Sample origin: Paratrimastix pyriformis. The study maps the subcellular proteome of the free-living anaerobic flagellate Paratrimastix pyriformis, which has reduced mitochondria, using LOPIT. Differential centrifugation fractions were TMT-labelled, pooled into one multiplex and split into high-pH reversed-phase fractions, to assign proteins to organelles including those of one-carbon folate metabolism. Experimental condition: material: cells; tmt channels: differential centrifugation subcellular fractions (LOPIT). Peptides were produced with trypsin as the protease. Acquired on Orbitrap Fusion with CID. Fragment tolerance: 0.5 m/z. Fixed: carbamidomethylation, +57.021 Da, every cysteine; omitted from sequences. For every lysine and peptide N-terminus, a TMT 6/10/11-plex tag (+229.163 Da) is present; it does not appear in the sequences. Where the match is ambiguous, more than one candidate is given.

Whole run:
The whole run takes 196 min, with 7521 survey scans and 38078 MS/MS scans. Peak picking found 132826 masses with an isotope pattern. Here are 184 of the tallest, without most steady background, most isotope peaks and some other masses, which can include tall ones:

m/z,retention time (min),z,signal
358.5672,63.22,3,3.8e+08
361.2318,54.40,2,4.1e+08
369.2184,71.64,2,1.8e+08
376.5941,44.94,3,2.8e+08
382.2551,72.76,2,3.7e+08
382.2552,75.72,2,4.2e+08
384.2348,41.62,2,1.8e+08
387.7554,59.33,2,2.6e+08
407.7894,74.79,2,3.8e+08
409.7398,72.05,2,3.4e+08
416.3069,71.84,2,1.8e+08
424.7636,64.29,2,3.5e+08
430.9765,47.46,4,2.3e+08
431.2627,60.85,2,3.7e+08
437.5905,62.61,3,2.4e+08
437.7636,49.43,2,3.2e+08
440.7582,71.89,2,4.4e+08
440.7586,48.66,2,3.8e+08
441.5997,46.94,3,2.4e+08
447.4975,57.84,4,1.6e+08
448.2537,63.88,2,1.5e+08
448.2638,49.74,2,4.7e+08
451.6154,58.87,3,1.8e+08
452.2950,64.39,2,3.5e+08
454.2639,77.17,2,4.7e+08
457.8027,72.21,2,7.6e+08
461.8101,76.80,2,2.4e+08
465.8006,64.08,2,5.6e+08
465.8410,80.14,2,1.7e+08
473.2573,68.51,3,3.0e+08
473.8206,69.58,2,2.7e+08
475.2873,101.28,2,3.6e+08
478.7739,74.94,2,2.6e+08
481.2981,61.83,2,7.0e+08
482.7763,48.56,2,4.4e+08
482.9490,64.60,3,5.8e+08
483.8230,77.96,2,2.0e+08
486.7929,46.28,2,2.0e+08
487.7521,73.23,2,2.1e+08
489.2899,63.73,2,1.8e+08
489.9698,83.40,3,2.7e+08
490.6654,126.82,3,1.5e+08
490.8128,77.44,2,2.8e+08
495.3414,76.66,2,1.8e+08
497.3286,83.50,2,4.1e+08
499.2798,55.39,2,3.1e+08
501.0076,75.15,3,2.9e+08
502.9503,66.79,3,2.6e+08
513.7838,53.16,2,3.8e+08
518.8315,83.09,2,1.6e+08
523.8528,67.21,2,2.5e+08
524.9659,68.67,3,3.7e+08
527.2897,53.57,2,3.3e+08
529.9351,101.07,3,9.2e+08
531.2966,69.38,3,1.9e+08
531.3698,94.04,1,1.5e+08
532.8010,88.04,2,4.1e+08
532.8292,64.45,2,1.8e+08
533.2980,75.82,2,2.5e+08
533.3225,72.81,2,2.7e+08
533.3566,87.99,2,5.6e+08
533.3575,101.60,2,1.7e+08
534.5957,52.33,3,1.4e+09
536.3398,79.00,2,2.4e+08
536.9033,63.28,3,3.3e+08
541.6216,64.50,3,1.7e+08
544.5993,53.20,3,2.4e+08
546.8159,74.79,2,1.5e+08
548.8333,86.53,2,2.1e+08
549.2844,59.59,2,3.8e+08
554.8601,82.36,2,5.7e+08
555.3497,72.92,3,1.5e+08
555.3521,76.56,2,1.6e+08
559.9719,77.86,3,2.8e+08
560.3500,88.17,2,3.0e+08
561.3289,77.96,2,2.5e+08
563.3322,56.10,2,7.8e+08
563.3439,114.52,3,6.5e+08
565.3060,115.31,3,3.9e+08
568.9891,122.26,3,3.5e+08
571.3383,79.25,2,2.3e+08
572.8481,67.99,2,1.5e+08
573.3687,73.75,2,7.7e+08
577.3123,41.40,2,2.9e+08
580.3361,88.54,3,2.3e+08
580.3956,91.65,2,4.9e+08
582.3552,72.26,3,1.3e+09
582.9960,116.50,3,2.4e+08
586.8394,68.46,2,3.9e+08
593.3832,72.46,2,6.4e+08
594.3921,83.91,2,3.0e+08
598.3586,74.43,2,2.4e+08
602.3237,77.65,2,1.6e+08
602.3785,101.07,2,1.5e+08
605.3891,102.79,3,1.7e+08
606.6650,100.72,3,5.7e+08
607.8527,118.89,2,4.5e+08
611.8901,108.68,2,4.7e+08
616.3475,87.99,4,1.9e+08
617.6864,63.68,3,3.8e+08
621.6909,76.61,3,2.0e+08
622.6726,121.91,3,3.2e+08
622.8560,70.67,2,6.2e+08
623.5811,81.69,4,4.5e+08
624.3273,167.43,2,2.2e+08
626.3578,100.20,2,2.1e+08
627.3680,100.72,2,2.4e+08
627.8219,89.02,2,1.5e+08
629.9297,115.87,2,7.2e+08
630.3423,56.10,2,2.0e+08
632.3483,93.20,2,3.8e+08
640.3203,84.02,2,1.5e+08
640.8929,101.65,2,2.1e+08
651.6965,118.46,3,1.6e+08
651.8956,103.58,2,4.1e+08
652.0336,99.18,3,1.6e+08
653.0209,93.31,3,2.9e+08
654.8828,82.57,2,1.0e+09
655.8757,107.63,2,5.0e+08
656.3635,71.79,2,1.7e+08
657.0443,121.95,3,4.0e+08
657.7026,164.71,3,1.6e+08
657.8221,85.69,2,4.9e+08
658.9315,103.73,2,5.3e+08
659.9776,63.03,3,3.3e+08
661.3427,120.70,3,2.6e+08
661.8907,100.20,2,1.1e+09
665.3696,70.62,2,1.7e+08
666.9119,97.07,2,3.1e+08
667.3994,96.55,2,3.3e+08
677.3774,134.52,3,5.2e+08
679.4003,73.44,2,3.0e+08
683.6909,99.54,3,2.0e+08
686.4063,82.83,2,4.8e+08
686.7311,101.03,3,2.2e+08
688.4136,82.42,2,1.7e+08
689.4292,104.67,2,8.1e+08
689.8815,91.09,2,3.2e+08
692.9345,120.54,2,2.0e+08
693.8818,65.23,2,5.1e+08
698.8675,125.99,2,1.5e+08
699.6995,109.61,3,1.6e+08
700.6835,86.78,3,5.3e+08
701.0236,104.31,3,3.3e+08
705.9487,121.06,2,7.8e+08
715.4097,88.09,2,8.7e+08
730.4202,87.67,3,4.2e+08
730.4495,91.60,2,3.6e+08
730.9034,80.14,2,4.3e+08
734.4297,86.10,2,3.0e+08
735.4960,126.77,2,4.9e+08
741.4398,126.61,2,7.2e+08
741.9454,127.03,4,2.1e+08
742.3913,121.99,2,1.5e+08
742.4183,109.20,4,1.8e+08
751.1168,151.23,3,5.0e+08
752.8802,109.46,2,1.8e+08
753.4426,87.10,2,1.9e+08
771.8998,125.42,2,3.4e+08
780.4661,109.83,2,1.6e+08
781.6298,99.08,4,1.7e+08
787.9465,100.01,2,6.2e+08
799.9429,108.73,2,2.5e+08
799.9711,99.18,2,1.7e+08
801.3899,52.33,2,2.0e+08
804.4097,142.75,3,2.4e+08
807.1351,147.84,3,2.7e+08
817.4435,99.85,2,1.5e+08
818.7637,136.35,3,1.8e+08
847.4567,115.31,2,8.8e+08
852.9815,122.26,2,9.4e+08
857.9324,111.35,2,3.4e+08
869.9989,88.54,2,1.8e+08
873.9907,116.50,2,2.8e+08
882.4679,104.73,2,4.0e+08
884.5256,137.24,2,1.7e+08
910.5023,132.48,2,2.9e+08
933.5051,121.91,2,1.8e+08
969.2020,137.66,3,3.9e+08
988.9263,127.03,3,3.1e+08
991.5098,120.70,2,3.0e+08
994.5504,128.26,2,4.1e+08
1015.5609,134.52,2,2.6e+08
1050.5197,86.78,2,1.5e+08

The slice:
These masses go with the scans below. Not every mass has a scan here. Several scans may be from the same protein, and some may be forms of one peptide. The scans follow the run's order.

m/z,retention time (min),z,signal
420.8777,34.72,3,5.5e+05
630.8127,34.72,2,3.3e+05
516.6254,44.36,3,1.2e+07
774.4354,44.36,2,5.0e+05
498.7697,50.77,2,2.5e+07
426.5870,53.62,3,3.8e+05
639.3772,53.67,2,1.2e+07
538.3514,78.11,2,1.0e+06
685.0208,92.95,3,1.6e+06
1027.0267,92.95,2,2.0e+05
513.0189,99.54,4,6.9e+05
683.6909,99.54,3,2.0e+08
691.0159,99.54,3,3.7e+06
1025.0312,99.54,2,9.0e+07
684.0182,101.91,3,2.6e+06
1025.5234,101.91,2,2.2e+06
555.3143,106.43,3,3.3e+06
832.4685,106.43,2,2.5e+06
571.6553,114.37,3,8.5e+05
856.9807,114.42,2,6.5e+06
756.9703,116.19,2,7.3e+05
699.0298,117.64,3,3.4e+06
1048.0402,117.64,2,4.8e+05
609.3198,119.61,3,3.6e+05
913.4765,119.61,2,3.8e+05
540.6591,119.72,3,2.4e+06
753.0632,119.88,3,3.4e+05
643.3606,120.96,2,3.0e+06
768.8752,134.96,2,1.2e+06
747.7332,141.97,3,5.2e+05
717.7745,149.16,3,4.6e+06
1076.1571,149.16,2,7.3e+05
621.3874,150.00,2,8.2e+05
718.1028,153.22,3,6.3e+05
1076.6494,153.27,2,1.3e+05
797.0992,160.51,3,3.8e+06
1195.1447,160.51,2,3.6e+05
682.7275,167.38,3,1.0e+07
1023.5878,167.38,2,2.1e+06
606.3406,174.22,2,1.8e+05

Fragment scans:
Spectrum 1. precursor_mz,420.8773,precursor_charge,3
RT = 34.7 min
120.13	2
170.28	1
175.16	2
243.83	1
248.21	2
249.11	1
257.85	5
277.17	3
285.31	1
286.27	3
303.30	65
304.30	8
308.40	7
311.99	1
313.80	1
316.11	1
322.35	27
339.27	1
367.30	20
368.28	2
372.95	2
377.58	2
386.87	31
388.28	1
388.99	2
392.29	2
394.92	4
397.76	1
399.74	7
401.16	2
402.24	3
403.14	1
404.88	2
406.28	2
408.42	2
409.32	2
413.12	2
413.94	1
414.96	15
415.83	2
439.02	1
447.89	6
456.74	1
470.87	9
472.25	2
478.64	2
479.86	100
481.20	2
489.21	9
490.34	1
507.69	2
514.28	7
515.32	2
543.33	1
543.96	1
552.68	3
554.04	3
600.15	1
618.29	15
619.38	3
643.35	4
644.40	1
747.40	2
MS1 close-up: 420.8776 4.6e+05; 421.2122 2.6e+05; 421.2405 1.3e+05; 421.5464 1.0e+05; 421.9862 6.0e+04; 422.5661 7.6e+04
Rank 1: HFEEADQR
Conf.: confident
Other possibilities: nothing close
Annotation: y1 +R 175.16; y2 +Q 303.30; y4 +AD 489.21; y5 +E 618.29; y6 +E 747.40; y7(2+) +F 447.89; b1 +H 367.30; b2 +F 514.28; b2(2+) 257.85; b3 +E 643.35; b3(2+) 322.35; b4(2+) +E 386.87; b6(2+) +AD 479.86; b6-H2O(2+) 470.87; precursor-H2O(3+) 414.96; immonium F 120.13; b1 isotope 368.28; y4 isotope 490.34; b2 isotope 515.32; y5 isotope 619.38; b3 isotope 644.40

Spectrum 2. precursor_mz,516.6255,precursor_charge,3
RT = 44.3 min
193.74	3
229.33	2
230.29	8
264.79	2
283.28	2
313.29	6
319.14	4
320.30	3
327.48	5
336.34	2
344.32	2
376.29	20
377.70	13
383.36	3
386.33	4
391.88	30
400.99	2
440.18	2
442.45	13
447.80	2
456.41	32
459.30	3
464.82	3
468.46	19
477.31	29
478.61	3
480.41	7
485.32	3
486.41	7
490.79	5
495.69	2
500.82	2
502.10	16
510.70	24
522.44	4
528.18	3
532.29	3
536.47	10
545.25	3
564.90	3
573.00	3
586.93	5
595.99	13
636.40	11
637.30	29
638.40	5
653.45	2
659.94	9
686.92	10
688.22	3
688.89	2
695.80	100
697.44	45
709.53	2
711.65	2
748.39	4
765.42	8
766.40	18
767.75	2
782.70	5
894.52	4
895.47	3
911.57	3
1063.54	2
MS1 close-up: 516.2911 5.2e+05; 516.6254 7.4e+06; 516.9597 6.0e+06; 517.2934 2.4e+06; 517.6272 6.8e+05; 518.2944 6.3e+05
Rank 1: RVPAEECTK
Conf.: confident
Other possibilities: nothing close
Annotation: y1 +K 376.29; y2 +T 477.31; y3 +C 637.30; y4 +E 766.40; y7 +PAE 1063.54; y7(2+) 532.29; b1 +R 386.33; b2 +V 485.32; b4 +PA 653.45; b5(2+) +E 391.88; b6 +E 911.57; b6(2+) 456.41; b7(2+) +C 536.47; b8(2+) +T 586.93; y2-H2O 459.30; y4-H2O 748.39; b4-NH3 636.40; b5-NH3 765.42; b6-NH3 894.52; precursor-H2O(3+) 510.70; y3 isotope 638.40

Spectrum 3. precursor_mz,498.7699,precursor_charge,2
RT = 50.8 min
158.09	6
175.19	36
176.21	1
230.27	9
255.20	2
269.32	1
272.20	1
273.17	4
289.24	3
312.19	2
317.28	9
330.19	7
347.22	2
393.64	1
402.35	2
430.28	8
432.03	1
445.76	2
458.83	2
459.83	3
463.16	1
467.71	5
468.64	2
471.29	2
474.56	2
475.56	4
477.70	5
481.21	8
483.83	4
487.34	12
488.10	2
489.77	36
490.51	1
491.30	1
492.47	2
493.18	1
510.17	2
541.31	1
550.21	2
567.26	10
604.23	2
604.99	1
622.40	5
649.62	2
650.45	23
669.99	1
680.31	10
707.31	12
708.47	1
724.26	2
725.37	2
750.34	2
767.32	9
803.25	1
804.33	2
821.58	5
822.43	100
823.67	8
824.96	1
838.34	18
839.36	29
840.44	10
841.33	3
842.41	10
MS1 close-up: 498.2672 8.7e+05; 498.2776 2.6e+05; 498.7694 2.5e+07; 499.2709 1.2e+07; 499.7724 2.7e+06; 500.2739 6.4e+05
Rank 1: SLGYGDR
Conf.: confident
Other possibilities: nothing close
Annotation: y1 +R 175.19; y3 +GD 347.22; y5 +GY 567.26; y6 +L 680.31; b1 +S 317.28; b2 +L 430.28; b3 +G 487.34; b4 +Y 650.45; b5 +G 707.31; b6 +D 822.43; y1-NH3 158.09; y2-NH3 273.17; y3-NH3 330.19; a1 289.24; a2 402.35; a4 622.40; precursor-H2O(2+) 489.77; b5 isotope 708.47

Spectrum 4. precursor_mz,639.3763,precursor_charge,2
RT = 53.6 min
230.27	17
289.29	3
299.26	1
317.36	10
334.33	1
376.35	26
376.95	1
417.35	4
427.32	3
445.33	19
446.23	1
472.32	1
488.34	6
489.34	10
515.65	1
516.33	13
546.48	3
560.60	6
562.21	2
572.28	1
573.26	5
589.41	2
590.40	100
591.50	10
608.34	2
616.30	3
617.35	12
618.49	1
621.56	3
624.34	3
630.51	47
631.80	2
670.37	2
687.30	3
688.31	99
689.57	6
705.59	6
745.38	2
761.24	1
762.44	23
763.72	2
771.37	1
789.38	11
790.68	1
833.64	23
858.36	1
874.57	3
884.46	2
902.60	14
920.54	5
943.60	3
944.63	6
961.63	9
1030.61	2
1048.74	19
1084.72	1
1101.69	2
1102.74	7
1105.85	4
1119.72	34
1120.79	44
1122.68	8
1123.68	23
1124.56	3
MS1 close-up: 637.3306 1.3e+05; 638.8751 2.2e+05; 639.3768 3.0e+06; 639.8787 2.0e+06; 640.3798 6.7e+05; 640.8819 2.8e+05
Rank 1: SQAGDTLK
Conf.: confident
Other possibilities: nothing close
Annotation: y1 +K 376.35; y2 +L 489.34; y3 +T 590.40; y4 +D 705.59; y5 +G 762.44; y6 +A 833.64; y7 +Q 961.63; b1 +S 317.36; b2 +Q 445.33; b3 +A 516.33; b4 +G 573.26; b5 +D 688.31; b6 +T 789.38; b7 +L 902.60; y7-H2O 943.60; y7-NH3 944.63; b2-H2O 427.32; b5-H2O 670.37; b7-H2O 884.46; a1 289.29; a3 488.34; a7 874.57; precursor-H2O(2+) 630.51; b2 isotope 446.23; y3 isotope 591.50

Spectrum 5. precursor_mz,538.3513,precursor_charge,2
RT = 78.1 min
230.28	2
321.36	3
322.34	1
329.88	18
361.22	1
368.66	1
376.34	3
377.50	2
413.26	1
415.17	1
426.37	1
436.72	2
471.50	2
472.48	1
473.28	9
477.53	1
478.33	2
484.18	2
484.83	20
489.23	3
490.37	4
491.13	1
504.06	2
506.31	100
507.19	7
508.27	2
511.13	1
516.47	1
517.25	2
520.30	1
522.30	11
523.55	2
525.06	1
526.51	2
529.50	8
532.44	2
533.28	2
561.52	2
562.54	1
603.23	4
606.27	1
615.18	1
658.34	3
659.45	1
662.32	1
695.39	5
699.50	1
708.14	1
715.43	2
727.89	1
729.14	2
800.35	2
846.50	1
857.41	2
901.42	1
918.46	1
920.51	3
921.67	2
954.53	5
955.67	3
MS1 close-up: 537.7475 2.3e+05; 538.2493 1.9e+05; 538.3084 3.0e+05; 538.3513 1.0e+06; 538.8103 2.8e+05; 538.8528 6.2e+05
Rank 1: ALRALFR
Conf.: doubtful
Other possibilities: AIRALFR [doubtful]
Annotation for the leading candidate: y4 506.31; b4(2+) 321.36; y4-NH3 489.23; precursor-H2O(2+) 529.50; y4 isotope 507.19

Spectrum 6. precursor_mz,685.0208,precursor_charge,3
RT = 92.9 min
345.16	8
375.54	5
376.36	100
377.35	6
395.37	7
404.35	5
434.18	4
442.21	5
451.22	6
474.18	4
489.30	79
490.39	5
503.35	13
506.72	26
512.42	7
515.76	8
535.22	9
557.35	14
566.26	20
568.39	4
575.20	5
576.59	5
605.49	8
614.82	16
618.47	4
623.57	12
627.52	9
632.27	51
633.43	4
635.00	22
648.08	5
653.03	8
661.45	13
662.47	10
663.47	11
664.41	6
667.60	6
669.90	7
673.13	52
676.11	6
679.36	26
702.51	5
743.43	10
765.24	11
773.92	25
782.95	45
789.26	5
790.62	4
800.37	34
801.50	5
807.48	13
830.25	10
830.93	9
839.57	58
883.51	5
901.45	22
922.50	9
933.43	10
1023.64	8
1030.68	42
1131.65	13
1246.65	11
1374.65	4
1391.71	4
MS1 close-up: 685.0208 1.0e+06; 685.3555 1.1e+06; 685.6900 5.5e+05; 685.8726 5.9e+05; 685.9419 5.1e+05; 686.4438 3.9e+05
Rank 1: TGDEPATETDQW(+3.99)LK
Conf.: fairly confident
Other possibilities: nothing close
Annotation: y1 +K 376.36; y2 +L 489.30; y4 +QW(+3.99) 807.48; y4(2+) 404.35; y5 +D 922.50; y6 +T 1023.64; y6(2+) 512.42; y8(2+) +TE 627.52; b3 +TGD 503.35; b4 +E 632.27; b6 +PA 800.37; b7 +T 901.45; b7(2+) 451.22; b8 +E 1030.68; b8(2+) 515.76; b9 +T 1131.65; b9(2+) 566.26; b10 +D 1246.65; b11 +Q 1374.65; b12(2+) +W(+3.99) 782.95; b13(2+) +L 839.57; y3-H2O 661.45; y8-H2O(2+) 618.47; y10-H2O(2+) 702.51; b7-H2O 883.51; b7-H2O(2+) 442.21; b8-H2O(2+) 506.72; b9-H2O(2+) 557.35; b10-H2O(2+) 614.82; b12-H2O(2+) 773.92; y1 isotope 377.35; y2 isotope 490.39; b4 isotope 633.43; b6 isotope 801.50

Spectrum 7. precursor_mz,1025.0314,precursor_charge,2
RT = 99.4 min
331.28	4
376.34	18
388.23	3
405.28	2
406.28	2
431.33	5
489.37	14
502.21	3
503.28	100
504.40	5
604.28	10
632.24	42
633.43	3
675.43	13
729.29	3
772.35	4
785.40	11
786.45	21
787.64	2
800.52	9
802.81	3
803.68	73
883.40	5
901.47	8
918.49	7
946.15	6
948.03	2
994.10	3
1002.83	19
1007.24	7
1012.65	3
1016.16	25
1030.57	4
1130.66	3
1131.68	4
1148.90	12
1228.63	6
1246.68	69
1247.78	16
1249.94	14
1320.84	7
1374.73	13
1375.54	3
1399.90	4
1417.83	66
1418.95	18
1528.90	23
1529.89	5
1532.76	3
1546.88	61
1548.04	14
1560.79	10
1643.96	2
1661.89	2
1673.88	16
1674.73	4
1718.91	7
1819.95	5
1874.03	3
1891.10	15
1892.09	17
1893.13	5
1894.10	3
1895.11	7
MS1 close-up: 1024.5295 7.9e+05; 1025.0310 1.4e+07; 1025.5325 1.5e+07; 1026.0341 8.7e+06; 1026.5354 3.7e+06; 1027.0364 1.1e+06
Relative to scan 6, the neutral mass is about 3.99 Da lighter. Shared peaks include scan 6's b4, b6, b7, b8, b10, b11, y1 and y2. Shifted by that mass: scan 6's y4 to 803.68, y5 to 918.49.
Rank 1: TGDEPATETDQWLK
Conf.: confident
Other possibilities: nothing close
Annotation: y1 +K 376.34; y2 +L 489.37; y3 +W 675.43; y4 +Q 803.68; y5 +D 918.49; y7 +ET 1148.90; y8 +T 1249.94; y9 +A 1320.84; y10 +P 1417.83; y11 +E 1546.88; y12 +D 1661.89; y13 +G 1718.91; b1 +T 331.28; b2 +G 388.23; b3 +D 503.28; b4 +E 632.24; b5 +P 729.29; b6 +A 800.52; b7 +T 901.47; b8 +E 1030.57; b10 +TD 1246.68; b11 +Q 1374.73; b12 +W 1560.79; b13 +L 1673.88; y7-H2O 1130.66; y10-H2O 1399.90; y11-H2O 1528.90; y12-H2O 1643.96; b7-H2O 883.40; b8-H2O 1012.65; b10-H2O 1228.63; a4 604.28; a12 1532.76; precursor-H2O(2+) 1016.16; b3 isotope 504.40; b4 isotope 633.43; b10 isotope 1247.78; b11 isotope 1375.54; y10 isotope 1418.95; y11 isotope 1548.04; b13 isotope 1674.73

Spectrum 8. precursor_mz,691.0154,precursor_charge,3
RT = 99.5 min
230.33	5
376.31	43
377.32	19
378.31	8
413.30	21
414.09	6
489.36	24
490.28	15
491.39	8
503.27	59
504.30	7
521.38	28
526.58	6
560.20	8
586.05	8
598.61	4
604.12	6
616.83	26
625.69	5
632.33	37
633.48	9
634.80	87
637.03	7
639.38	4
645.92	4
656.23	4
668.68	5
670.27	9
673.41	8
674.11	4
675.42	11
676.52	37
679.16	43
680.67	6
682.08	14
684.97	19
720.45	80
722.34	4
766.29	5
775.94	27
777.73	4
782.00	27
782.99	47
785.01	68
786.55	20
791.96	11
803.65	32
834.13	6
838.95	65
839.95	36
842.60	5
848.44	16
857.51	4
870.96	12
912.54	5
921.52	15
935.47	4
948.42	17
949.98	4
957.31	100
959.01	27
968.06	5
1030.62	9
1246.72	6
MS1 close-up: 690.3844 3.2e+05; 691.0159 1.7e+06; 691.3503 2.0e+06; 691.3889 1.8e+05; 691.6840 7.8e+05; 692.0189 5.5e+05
Compared with scan 7, the neutral mass is about 21.98 Da heavier. Recurring here: that scan's b3, b4, b8, y1, y2, y3 and y4.
Rank 1: TGDEPATETDQWLK, carrying a sodium ion in place of a proton (+21.982 Da) at an undetermined site
Conf.: fairly confident
Other possibilities: nothing close
Annotation: y1 +K 376.31; y2 +L 489.36; y3 +W 675.42; y4 +Q 803.65; y6(2+) +TD(+21.98) 521.38; y7(2+) +E 586.05; y10(2+) +PAT 720.45; y11(2+) +E 785.01; y12(2+) +D 842.60; y13(2+) +G 870.96; b3 +TGD 503.27; b4 +E 632.33; b8 1030.62; b10(2+) +TD(+21.98) 634.80; b12(2+) +QW 791.96; b13(2+) +L 848.44; y4-NH3 786.55; y11-H2O(2+) 775.94; b12-H2O(2+) 782.99; precursor-H2O(3+) 684.97; b3 isotope 504.30; b4 isotope 633.48

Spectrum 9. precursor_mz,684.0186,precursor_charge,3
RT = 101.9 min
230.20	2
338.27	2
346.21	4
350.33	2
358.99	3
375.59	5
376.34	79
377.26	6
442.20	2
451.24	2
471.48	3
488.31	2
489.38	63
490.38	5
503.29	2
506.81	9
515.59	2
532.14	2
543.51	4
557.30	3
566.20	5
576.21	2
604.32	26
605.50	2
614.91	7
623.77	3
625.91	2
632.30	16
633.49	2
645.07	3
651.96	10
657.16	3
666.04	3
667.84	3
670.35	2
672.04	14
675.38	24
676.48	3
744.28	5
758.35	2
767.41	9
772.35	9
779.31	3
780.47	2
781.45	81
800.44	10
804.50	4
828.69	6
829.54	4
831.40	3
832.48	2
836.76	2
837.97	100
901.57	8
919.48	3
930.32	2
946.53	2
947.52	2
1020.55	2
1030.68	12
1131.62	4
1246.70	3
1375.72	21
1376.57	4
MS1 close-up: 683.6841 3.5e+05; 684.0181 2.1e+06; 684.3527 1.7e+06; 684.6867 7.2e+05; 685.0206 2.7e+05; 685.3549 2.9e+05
Against scan 7, this peptide measures about 0.99 Da heavier. Recurring here: scan 7's b3, b4, b6, b8, b10, y1, y2 and y3.
Rank 1: TGDEPATETDQ(+0.98)WLK
Conf.: confident
Other possibilities: nothing close
Annotation: y1 +K 376.34; y2 +L 489.38; y3 +W 675.38; y3(2+) 338.27; y4 +Q(+0.98) 804.50; y5 +D 919.48; y6 +T 1020.55; b3 +TGD 503.29; b4 +E 632.30; b6 +PA 800.44; b8 +TE 1030.68; b9 +T 1131.62; b10 +D 1246.70; b10(2+) 623.77; b11 +Q(+0.98) 1375.72; b12(2+) +W 781.45; b13(2+) +L 837.97; y2-H2O 471.48; b8-H2O(2+) 506.81; b9-H2O(2+) 557.30; b10-H2O(2+) 614.91; a4 604.32; b12-H2O(2+) or a6 772.35; b7 or y5-H2O 901.57; y1 isotope 377.26; y2 isotope 490.38; b4 isotope 633.49; y3 isotope 676.48; b11 isotope 1376.57

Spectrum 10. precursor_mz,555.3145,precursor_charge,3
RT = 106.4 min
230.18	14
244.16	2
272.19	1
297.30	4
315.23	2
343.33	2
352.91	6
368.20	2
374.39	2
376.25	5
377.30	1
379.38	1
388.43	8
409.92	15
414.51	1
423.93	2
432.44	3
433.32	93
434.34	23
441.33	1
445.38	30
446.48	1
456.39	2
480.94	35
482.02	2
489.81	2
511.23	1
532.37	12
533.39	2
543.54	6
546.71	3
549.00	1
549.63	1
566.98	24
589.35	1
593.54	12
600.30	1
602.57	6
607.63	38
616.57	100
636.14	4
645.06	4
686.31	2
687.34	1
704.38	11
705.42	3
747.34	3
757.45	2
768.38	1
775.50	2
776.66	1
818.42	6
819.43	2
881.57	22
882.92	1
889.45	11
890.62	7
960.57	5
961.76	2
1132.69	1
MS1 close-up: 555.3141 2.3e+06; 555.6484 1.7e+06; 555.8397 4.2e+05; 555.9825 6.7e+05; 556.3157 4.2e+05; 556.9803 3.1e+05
Rank 1: IICMAAAN(+0.98)GVGK
Conf.: confident
Other possibilities: nothing close
Annotation: y1 +K 376.25; y2 +G 433.32; y3 +V 532.37; y5 +N(+0.98)G 704.38; y5(2+) 352.91; y6 +A 775.50; y6(2+) 388.43; y7(2+) +A 423.93; b1 +I 343.33; b4 +ICM 747.34; b5 +A 818.42; b5(2+) 409.92; b6 +A 889.45; b6(2+) 445.38; b7 +A 960.57; b7(2+) 480.94; b9(2+) +N(+0.98)G 566.98; b10(2+) +V 616.57; b11(2+) +G 645.06; y5-H2O 686.31; b10-H2O(2+) 607.63; y1 isotope 377.30; y2 isotope 434.34; y3 isotope 533.39; y5-H2O isotope 687.34; y5 isotope 705.42; y6 isotope 776.66; b5 isotope 819.43; b6 isotope 890.62; b7 isotope 961.76

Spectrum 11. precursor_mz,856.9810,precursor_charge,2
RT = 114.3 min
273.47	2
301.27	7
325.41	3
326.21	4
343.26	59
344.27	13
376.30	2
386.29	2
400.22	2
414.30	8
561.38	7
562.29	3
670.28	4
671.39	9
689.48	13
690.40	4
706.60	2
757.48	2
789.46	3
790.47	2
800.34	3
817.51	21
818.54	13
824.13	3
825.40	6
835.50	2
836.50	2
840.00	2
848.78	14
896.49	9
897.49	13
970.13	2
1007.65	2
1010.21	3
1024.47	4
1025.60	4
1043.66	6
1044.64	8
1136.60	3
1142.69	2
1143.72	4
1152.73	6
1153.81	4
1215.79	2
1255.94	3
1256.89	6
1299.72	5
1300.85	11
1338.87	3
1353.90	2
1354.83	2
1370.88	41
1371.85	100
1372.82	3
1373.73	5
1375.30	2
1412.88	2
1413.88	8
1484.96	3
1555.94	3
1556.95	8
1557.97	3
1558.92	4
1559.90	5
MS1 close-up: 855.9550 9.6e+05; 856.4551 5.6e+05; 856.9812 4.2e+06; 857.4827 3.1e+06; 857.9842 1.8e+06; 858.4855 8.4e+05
Rank 1: ALFQQPEVLDPAR
Conf.: confident
Other possibilities: nothing close
Annotation: y3 +PAR 343.26; y7(2+) 400.22; y8 +P 896.49; y9 +Q 1024.47; y10 +Q 1152.73; y11 +F 1299.72; y12 +L 1412.88; b1 +A 301.27; b2 +L 414.30; b3 +F 561.38; b4 +Q 689.48; b5 +Q 817.51; b7 +PE 1043.66; b8 +V 1142.69; b10 +LD 1370.88; y3-NH3 326.21; y9-NH3 1007.65; b4-H2O 671.39; b6-NH3 897.49; b7-H2O 1025.60; a2 386.29; a5 789.46; precursor-NH3(2+) 848.78; b3 isotope 562.29; b4 isotope 690.40; b5 isotope 818.54; y10 isotope 1153.81

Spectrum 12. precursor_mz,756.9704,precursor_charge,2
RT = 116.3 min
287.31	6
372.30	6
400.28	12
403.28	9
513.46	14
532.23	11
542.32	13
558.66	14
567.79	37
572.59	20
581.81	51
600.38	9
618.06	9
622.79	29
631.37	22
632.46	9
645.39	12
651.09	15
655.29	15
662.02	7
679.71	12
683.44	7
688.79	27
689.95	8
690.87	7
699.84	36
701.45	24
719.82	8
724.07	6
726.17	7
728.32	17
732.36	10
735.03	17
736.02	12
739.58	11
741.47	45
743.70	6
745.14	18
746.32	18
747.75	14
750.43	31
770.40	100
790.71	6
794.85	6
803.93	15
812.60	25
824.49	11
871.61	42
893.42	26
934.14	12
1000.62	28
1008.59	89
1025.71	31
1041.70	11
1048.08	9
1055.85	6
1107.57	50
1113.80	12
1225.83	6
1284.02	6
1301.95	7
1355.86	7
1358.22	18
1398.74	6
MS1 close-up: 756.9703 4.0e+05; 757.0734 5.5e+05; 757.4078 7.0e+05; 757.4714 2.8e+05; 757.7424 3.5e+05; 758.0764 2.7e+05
Rank 1: GLLSTPAVSAVIR
Conf.: leaning
Other possibilities: nothing close
Annotation: y8 812.60; y10 +ST 1000.62; y11 +L 1113.80; b1 +G 287.31; b2 +L 400.28; b3 +L 513.46; b4 +S 600.38; b5 +T 701.45; b9 1055.85; b11 +AV 1225.83; b5-H2O 683.44; a2 372.30

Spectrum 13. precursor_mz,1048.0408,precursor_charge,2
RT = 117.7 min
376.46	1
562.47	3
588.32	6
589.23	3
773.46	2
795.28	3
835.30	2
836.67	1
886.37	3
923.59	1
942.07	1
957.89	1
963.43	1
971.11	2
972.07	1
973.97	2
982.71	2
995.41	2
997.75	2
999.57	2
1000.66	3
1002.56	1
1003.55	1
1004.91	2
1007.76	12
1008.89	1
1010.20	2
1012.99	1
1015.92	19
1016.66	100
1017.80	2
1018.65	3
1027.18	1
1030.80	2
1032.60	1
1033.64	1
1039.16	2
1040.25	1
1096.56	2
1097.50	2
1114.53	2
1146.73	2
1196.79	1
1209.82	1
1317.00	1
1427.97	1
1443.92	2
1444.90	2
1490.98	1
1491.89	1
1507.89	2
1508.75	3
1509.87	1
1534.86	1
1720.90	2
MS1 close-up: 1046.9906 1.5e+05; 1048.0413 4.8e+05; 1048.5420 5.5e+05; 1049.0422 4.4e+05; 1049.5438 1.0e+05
Rank 1: GWDQGLLNM(+15.99)CIGEK
Conf.: fairly confident
Other possibilities: nothing close
Annotation: y3 +GEK 562.47; b3 +GWD 588.32; b6 +QGL 886.37; b7 +L 999.57; b3 isotope 589.23

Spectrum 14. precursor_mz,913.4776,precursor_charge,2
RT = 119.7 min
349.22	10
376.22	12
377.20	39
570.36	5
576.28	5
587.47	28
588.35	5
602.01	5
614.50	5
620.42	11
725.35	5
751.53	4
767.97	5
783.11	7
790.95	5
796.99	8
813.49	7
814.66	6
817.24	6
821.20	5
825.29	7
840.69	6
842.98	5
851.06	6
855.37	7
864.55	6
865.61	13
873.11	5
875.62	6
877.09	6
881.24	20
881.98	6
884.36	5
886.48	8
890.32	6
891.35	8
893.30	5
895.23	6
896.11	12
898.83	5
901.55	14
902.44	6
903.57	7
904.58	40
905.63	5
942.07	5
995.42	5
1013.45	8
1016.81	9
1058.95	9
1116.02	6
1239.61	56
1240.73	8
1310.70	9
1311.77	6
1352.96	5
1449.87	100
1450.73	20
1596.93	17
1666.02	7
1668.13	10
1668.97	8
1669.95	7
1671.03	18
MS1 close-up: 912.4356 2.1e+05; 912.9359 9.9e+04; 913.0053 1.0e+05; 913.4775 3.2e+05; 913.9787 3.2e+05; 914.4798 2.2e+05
Rank 1: FPLPESFNYQQAR
Conf.: fairly confident
Other possibilities: nothing close
Annotation: y8 1013.45; y10 +PE 1239.61; y10(2+) 620.42; y12 +PL 1449.87; y12(2+) 725.35; b1 +F 377.20; b3 +PL 587.47; b5 +PE 813.49; y8-H2O 995.42; a1 349.22; precursor-H2O(2+) 904.58; b3 isotope 588.35; y10 isotope 1240.73; y12 isotope 1450.73

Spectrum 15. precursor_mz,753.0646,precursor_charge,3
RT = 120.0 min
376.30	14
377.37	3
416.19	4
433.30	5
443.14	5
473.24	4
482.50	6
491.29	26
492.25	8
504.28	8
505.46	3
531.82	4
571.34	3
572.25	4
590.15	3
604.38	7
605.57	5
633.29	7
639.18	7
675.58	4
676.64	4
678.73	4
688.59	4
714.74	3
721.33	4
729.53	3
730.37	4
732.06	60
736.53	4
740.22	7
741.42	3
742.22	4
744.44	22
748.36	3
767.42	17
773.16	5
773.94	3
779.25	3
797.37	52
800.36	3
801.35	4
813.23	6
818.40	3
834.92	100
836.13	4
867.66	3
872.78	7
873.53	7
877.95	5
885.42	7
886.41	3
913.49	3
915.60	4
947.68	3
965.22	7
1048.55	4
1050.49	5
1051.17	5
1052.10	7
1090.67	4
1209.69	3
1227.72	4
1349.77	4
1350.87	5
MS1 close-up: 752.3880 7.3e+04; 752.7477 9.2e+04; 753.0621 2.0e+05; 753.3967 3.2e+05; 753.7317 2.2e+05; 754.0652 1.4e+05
Rank 1: TMGM(+15.99)IIAVFYHDEAGK
Conf.: tentative
Other possibilities: TM(+15.99)GMIIAVFYHDEAGK [tentative]
Annotation for the leading candidate: y1 +K 376.30; y2 +G 433.30; y3 +A 504.28; y4 +E 633.29; y5 +D 748.36; y6 +H 885.42; y7 +Y 1048.55; b9 1209.69; y2-NH3 416.19; y5-H2O 730.37; a3 491.29; y1 isotope 377.37; y3 isotope 505.46; y6 isotope 886.41

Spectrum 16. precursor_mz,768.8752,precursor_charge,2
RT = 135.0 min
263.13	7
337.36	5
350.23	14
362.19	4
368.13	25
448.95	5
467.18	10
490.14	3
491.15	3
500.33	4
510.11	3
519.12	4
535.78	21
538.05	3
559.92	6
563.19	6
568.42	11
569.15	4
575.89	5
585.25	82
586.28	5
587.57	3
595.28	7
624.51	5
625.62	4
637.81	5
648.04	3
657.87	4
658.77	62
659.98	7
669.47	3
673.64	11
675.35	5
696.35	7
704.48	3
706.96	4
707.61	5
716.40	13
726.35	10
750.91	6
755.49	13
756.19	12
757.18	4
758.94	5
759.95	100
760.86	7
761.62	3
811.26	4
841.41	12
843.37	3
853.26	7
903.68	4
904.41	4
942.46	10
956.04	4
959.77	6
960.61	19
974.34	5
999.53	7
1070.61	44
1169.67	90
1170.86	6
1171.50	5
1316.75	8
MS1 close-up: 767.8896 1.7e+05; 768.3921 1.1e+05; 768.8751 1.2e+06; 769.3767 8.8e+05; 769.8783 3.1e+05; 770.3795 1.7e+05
Rank 1: GYLYDTGAVFDS
Conf.: confident
Other possibilities: nothing close
Annotation: y3 +FDS 368.13; y4 +V 467.18; y6 +GA 595.28; y7 +T 696.35; y8 +D 811.26; y9 +Y 974.34; b4 726.35; b5 +D 841.41; b6 +T 942.46; b7 +G 999.53; b8 +A 1070.61; b9 +V 1169.67; b10 +F 1316.75; y3-H2O 350.23; precursor-H2O(2+) 759.95; b9 isotope 1170.86

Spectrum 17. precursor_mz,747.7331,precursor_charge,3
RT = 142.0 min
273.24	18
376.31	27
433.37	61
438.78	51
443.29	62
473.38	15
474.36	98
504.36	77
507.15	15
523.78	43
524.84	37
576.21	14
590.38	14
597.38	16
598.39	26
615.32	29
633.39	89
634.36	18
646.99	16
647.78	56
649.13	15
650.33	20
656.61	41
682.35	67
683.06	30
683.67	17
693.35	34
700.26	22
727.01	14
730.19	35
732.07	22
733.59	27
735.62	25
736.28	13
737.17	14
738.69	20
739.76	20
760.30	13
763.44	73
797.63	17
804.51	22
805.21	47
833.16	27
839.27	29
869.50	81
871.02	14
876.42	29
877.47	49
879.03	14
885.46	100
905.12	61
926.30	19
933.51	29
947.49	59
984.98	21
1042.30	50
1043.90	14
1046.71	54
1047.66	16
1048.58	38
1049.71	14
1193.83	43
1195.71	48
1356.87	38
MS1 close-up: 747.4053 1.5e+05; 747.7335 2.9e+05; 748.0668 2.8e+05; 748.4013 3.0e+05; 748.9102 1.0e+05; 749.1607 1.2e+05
Rank 1: TMGMIIAVFYHDEAGK
Conf.: confident
Other possibilities: nothing close
Annotation: y1 +K 376.31; y2 +G 433.37; y3 +A 504.36; y4 +E 633.39; y6 +HD 885.46; y6(2+) 443.29; y7 +Y 1048.58; y8 +F 1195.71; y8(2+) 598.39; y9(2+) +V 647.78; y10(2+) +A 683.67; y11(2+) +I 739.76; b4 650.33; b5 +I 763.44; b6 +I 876.42; b7 +A 947.49; b8 +V 1046.71; b8(2+) 523.78; b9 +F 1193.83; b9(2+) 597.38; b10 +Y 1356.87; b12(2+) +HD 805.21; b13(2+) +E 869.50; b14(2+) +A 905.12; b15(2+) +G 933.51; y4-H2O 615.32; b11-H2O(2+) 738.69; y4 isotope 634.36; b8 isotope 1047.66; y7 isotope 1049.71

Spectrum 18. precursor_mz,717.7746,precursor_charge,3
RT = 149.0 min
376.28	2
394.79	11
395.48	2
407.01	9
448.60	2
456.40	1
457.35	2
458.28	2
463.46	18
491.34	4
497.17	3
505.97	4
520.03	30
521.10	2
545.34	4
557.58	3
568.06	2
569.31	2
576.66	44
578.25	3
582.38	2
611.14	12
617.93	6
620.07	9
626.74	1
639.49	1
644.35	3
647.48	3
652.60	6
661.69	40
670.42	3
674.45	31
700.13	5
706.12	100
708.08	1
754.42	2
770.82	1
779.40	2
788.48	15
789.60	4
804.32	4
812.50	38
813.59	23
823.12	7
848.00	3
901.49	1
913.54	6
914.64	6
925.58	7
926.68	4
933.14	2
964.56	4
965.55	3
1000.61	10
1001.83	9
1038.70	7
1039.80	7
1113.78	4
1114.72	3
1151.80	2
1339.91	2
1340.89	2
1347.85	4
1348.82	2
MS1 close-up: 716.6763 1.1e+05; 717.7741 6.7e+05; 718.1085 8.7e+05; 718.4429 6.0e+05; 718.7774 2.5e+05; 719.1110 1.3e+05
Rank 1: LLIGQNGLLSTPAVSAVIR
Conf.: confident
Other possibilities: nothing close
Annotation: y4 458.28; y5 +S 545.34; y6 +V 644.35; y8 +PA 812.50; y8(2+) 407.01; y9 +T 913.54; y10 +S 1000.61; y11 +L 1113.78; y11(2+) 557.58; b2 +LL 456.40; b3 +I 569.31; b7 925.58; b7(2+) 463.46; b8 +L 1038.70; b8(2+) 520.03; b9 +L 1151.80; b9(2+) 576.66; b10(2+) +S 620.07; b11 +T 1339.91; b11(2+) 670.42; b10-H2O(2+) 611.14; b11-H2O(2+) 661.69; y8 isotope 813.59; b7 isotope 926.68; y11 isotope 1114.72

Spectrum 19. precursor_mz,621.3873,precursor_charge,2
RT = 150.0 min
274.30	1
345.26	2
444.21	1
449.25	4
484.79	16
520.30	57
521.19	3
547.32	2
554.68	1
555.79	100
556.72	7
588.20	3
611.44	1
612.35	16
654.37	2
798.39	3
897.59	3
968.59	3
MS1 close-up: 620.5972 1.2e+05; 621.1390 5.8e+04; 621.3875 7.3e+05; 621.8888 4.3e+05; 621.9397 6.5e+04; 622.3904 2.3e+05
Rank 1: SSLAPIVAAAL
Conf.: fairly confident
Other possibilities: nothing close
Annotation: y3 +AAL 274.30; y4 +A 345.26; b4 588.20; b6 +PI 798.39; b7 +V 897.59; b8 +A 968.59; precursor-H2O(2+) 612.35

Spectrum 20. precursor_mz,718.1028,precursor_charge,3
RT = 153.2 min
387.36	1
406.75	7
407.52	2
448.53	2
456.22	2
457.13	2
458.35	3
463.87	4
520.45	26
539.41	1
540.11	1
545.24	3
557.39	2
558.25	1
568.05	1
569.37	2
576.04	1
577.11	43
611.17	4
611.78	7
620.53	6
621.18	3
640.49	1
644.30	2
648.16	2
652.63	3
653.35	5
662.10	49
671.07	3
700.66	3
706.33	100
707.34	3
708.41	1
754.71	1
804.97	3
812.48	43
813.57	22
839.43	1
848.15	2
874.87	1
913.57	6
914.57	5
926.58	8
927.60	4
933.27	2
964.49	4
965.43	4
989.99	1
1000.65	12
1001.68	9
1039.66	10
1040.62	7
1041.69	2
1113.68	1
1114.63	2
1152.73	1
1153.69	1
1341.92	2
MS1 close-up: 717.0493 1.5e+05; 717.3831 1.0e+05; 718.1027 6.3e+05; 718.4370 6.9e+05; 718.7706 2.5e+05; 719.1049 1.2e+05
Compared with scan 18, the neutral mass is about 0.98 Da heavier. The peaks in common include that scan's y4, y5, y6, y8, y8(2+), y9, y10 and y11.
Rank 1: LLIGQN(+0.98)GLLSTPAVSAVIR
Conf.: fairly confident
Other possibilities: LLIGQ(+0.98)NGLLSTPAVSAVIR [doubtful]
Annotation for the leading candidate: y4 458.35; y5 +S 545.24; y6 +V 644.30; y8 +PA 812.48; y8(2+) 406.75; y9 +T 913.57; y10 +S 1000.65; y11 +L 1113.68; b7 926.58; b8 +L 1039.66; b8(2+) 520.45; b9 +L 1152.73; b9(2+) 577.11; b10(2+) +S 620.53; b11(2+) +T 671.07; b15(2+) 848.15; b17(2+) +AV 933.27; b11-H2O(2+) 662.10; y8 isotope 813.57; b7 isotope 927.60; y10 isotope 1001.68; b8 isotope 1040.62

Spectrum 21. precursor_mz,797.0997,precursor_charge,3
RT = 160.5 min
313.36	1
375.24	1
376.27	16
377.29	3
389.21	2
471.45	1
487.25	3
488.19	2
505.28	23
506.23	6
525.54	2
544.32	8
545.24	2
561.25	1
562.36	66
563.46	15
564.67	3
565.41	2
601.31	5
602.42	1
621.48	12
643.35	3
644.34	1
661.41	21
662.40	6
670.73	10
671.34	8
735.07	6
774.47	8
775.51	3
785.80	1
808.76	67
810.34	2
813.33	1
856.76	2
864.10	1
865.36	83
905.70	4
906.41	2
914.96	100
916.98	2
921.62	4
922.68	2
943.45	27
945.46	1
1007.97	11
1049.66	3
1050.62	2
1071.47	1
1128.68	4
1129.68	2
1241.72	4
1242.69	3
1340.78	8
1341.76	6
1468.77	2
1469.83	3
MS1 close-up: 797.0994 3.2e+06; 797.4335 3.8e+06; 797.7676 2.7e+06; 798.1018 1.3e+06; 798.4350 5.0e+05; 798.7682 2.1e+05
Rank 1: WGQPDEEGLVQFLVGEK
Conf.: confident
Other possibilities: nothing close
Annotation: y1 +K 376.27; y2 +E 505.28; y3 +G 562.36; y4 +V 661.41; y5 +L 774.47; y6 +F 921.62; y7 +Q 1049.66; b3 +WGQ 601.31; b7 1071.47; b8 +G 1128.68; b9 +L 1241.72; b9(2+) 621.48; b10 +V 1340.78; b10(2+) 670.73; b11 +Q 1468.77; b11(2+) 735.07; b12(2+) +F 808.76; b13(2+) +L 865.36; b14(2+) +V 914.96; b15(2+) +G 943.45; b16(2+) +E 1007.97; y2-H2O 487.25; y3-H2O 544.32; y4-H2O 643.35; b14-H2O(2+) 905.70; y1 isotope 377.29; y2 isotope 506.23; y3-H2O isotope 545.24; y3 isotope 563.46; b3 isotope 602.42; y4-H2O isotope 644.34; y4 isotope 662.40; y5 isotope 775.51; y6 isotope 922.68; b8 isotope 1129.68; b9 isotope 1242.69; b10 isotope 1341.76

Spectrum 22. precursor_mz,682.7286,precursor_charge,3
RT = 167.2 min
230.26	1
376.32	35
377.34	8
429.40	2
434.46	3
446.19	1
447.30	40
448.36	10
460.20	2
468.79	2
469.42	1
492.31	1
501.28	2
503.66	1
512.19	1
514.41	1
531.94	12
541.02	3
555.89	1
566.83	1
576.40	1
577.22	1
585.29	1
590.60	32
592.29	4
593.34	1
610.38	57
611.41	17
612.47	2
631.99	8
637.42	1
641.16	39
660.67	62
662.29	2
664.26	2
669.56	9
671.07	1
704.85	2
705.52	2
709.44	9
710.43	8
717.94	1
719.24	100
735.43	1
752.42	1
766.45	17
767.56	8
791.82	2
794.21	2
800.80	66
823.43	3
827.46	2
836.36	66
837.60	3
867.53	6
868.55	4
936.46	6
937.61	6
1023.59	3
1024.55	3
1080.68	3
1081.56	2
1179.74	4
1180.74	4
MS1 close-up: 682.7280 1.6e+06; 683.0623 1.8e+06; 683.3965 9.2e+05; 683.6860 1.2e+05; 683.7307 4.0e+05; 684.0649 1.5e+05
Rank 1: FLFDALSGVTGVYAK
Conf.: confident
Other possibilities: nothing close
Annotation: y1 +K 376.32; y2 +A 447.30; y3 +Y 610.38; y4 +V 709.44; y5 +G 766.45; y6 +T 867.53; y6(2+) 434.46; b5 823.43; b6 +L 936.46; b6(2+) 468.79; b8 +SG 1080.68; b8(2+) 541.02; b9 +V 1179.74; b9(2+) 590.60; b10(2+) +T 641.16; b11(2+) +G 669.56; b12(2+) +V 719.24; b13(2+) +Y 800.80; b14(2+) +A 836.36; y3-H2O 592.29; b8-H2O(2+) 531.94; b10-H2O(2+) 631.99; b11-H2O(2+) 660.67; y2 isotope 448.36; y3-H2O isotope 593.34; y3 isotope 611.41; y5 isotope 767.56; y6 isotope 868.55; b8 isotope 1081.56; b9 isotope 1180.74

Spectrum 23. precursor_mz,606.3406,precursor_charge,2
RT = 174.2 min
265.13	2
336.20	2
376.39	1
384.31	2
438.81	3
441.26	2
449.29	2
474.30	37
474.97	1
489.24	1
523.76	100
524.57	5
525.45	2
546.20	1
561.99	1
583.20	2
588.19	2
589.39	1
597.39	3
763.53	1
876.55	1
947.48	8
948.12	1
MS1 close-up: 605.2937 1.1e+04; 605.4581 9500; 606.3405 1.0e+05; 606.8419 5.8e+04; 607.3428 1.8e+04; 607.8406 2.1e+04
Rank 1: TMGMIIAVF
Conf.: fairly confident
Other possibilities: nothing close
Annotation: y2 +VF 265.13; y3 +A 336.20; b7 947.48; precursor-H2O(2+) 597.39

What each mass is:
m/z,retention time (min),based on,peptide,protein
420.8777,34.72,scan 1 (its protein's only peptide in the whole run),HFEEADQR,Uncharacterized protein (A0ABQ8UB12) (rests on one peptide)
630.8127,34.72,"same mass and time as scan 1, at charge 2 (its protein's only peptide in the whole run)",HFEEADQR,Uncharacterized protein (A0ABQ8UB12) (rests on one peptide)
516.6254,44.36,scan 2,RVPAEECTK,peptidylprolyl isomerase (A0ABQ8UN35)
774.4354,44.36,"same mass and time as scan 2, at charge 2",RVPAEECTK,peptidylprolyl isomerase (A0ABQ8UN35)
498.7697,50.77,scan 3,SLGYGDR,peptidylprolyl isomerase (A0ABQ8UN35)
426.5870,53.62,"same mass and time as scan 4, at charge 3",SQAGDTLK,peptidylprolyl isomerase (A0ABQ8UN35)
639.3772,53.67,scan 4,SQAGDTLK,peptidylprolyl isomerase (A0ABQ8UN35)
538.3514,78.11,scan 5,ALRALFR (only a guess),"phosphoglucomutase (alpha-D-glucose-1,6-bisphosphate-dependent) (A0ABQ8UIK5), if the peptide is right"
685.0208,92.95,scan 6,TGDEPATETDQW(+3.99)LK,Translocon-associated protein TRAP alpha subunit (A0ABQ8UK14)
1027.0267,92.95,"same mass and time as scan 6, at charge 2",TGDEPATETDQW(+3.99)LK,Translocon-associated protein TRAP alpha subunit (A0ABQ8UK14)
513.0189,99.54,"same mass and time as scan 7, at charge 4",TGDEPATETDQWLK,Translocon-associated protein TRAP alpha subunit (A0ABQ8UK14)
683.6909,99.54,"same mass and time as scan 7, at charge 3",TGDEPATETDQWLK,Translocon-associated protein TRAP alpha subunit (A0ABQ8UK14)
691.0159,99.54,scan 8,"TGDEPATETDQWLK and a sodium ion in place of a proton (+21.982 Da), position not fixed by the fragments",Translocon-associated protein TRAP alpha subunit (A0ABQ8UK14)
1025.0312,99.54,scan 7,TGDEPATETDQWLK,Translocon-associated protein TRAP alpha subunit (A0ABQ8UK14)
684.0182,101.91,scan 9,TGDEPATETDQ(+0.98)WLK,Translocon-associated protein TRAP alpha subunit (A0ABQ8UK14)
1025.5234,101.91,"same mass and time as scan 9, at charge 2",TGDEPATETDQ(+0.98)WLK,Translocon-associated protein TRAP alpha subunit (A0ABQ8UK14)
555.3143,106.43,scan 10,IICMAAAN(+0.98)GVGK,"phosphoglucomutase (alpha-D-glucose-1,6-bisphosphate-dependent) (A0ABQ8UIK5)"
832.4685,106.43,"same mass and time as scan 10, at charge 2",IICMAAAN(+0.98)GVGK,"phosphoglucomutase (alpha-D-glucose-1,6-bisphosphate-dependent) (A0ABQ8UIK5)"
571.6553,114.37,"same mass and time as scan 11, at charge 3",ALFQQPEVLDPAR,Flap endonuclease 1 (A0ABQ8UVE1)
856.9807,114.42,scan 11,ALFQQPEVLDPAR,Flap endonuclease 1 (A0ABQ8UVE1)
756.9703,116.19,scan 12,GLLSTPAVSAVIR (uncertain),"phosphoglucomutase (alpha-D-glucose-1,6-bisphosphate-dependent) (A0ABQ8UIK5), if the peptide is right"
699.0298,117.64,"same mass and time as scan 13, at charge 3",GWDQGLLNM(+15.99)CIGEK,peptidylprolyl isomerase (A0ABQ8UN35)
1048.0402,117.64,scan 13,GWDQGLLNM(+15.99)CIGEK,peptidylprolyl isomerase (A0ABQ8UN35)
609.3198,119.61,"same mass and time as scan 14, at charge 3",FPLPESFNYQQAR,Flap endonuclease 1 (A0ABQ8UVE1)
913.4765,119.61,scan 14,FPLPESFNYQQAR,Flap endonuclease 1 (A0ABQ8UVE1)
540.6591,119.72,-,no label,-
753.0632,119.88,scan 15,TMGM(+15.99)IIAVFYHDEAGK (site uncertain),Translocon-associated protein TRAP alpha subunit (A0ABQ8UK14)
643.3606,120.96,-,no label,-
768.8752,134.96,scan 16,GYLYDTGAVFDS,peptidylprolyl isomerase (A0ABQ8UN35)
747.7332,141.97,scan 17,TMGMIIAVFYHDEAGK,Translocon-associated protein TRAP alpha subunit (A0ABQ8UK14)
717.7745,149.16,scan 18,LLIGQNGLLSTPAVSAVIR,"phosphoglucomutase (alpha-D-glucose-1,6-bisphosphate-dependent) (A0ABQ8UIK5)"
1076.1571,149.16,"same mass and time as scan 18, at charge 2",LLIGQNGLLSTPAVSAVIR,"phosphoglucomutase (alpha-D-glucose-1,6-bisphosphate-dependent) (A0ABQ8UIK5)"
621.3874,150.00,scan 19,SSLAPIVAAAL,"phosphoglucomutase (alpha-D-glucose-1,6-bisphosphate-dependent) (A0ABQ8UIK5)"
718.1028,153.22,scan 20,LLIGQN(+0.98)GLLSTPAVSAVIR (site uncertain),"phosphoglucomutase (alpha-D-glucose-1,6-bisphosphate-dependent) (A0ABQ8UIK5)"
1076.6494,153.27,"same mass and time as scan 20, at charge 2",LLIGQN(+0.98)GLLSTPAVSAVIR (site uncertain),"phosphoglucomutase (alpha-D-glucose-1,6-bisphosphate-dependent) (A0ABQ8UIK5)"
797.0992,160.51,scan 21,WGQPDEEGLVQFLVGEK,Flap endonuclease 1 (A0ABQ8UVE1)
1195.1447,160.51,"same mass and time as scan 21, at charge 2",WGQPDEEGLVQFLVGEK,Flap endonuclease 1 (A0ABQ8UVE1)
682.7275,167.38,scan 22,FLFDALSGVTGVYAK,"phosphoglucomutase (alpha-D-glucose-1,6-bisphosphate-dependent) (A0ABQ8UIK5)"
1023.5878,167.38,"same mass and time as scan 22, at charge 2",FLFDALSGVTGVYAK,"phosphoglucomutase (alpha-D-glucose-1,6-bisphosphate-dependent) (A0ABQ8UIK5)"
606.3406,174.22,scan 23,TMGMIIAVF,Translocon-associated protein TRAP alpha subunit (A0ABQ8UK14)

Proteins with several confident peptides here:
- Scans 2, 3, 4, 13 and 16: 5 peptides of peptidylprolyl isomerase (PAPYR_3226, A0ABQ8UN35). These scans cover residues 40-48, 50-57, 62-73, 93-106 and 114-120 of its 148 residues.
- Scans 6, 7, 8, 9, 15, 17 and 23: 3 peptides of Translocon-associated protein TRAP alpha subunit (PAPYR_4285, A0ABQ8UK14). These scans cover residues 123-138 and 199-212 of its 238 residues.
- Scans 10, 18, 19, 20 and 22: 4 peptides of phosphoglucomutase (alpha-D-glucose-1,6-bisphosphate-dependent) (PAPYR_7324, A0ABQ8UIK5). These scans cover residues 72-102, 212-226 and 535-545 of its 563 residues. Scans 5 and 12 may belong here too.
- Scans 11, 14 and 21: 3 peptides of Flap endonuclease 1 (PAPYR_312, A0ABQ8UVE1). These scans cover residues 268-293 and 298-314 of its 416 residues.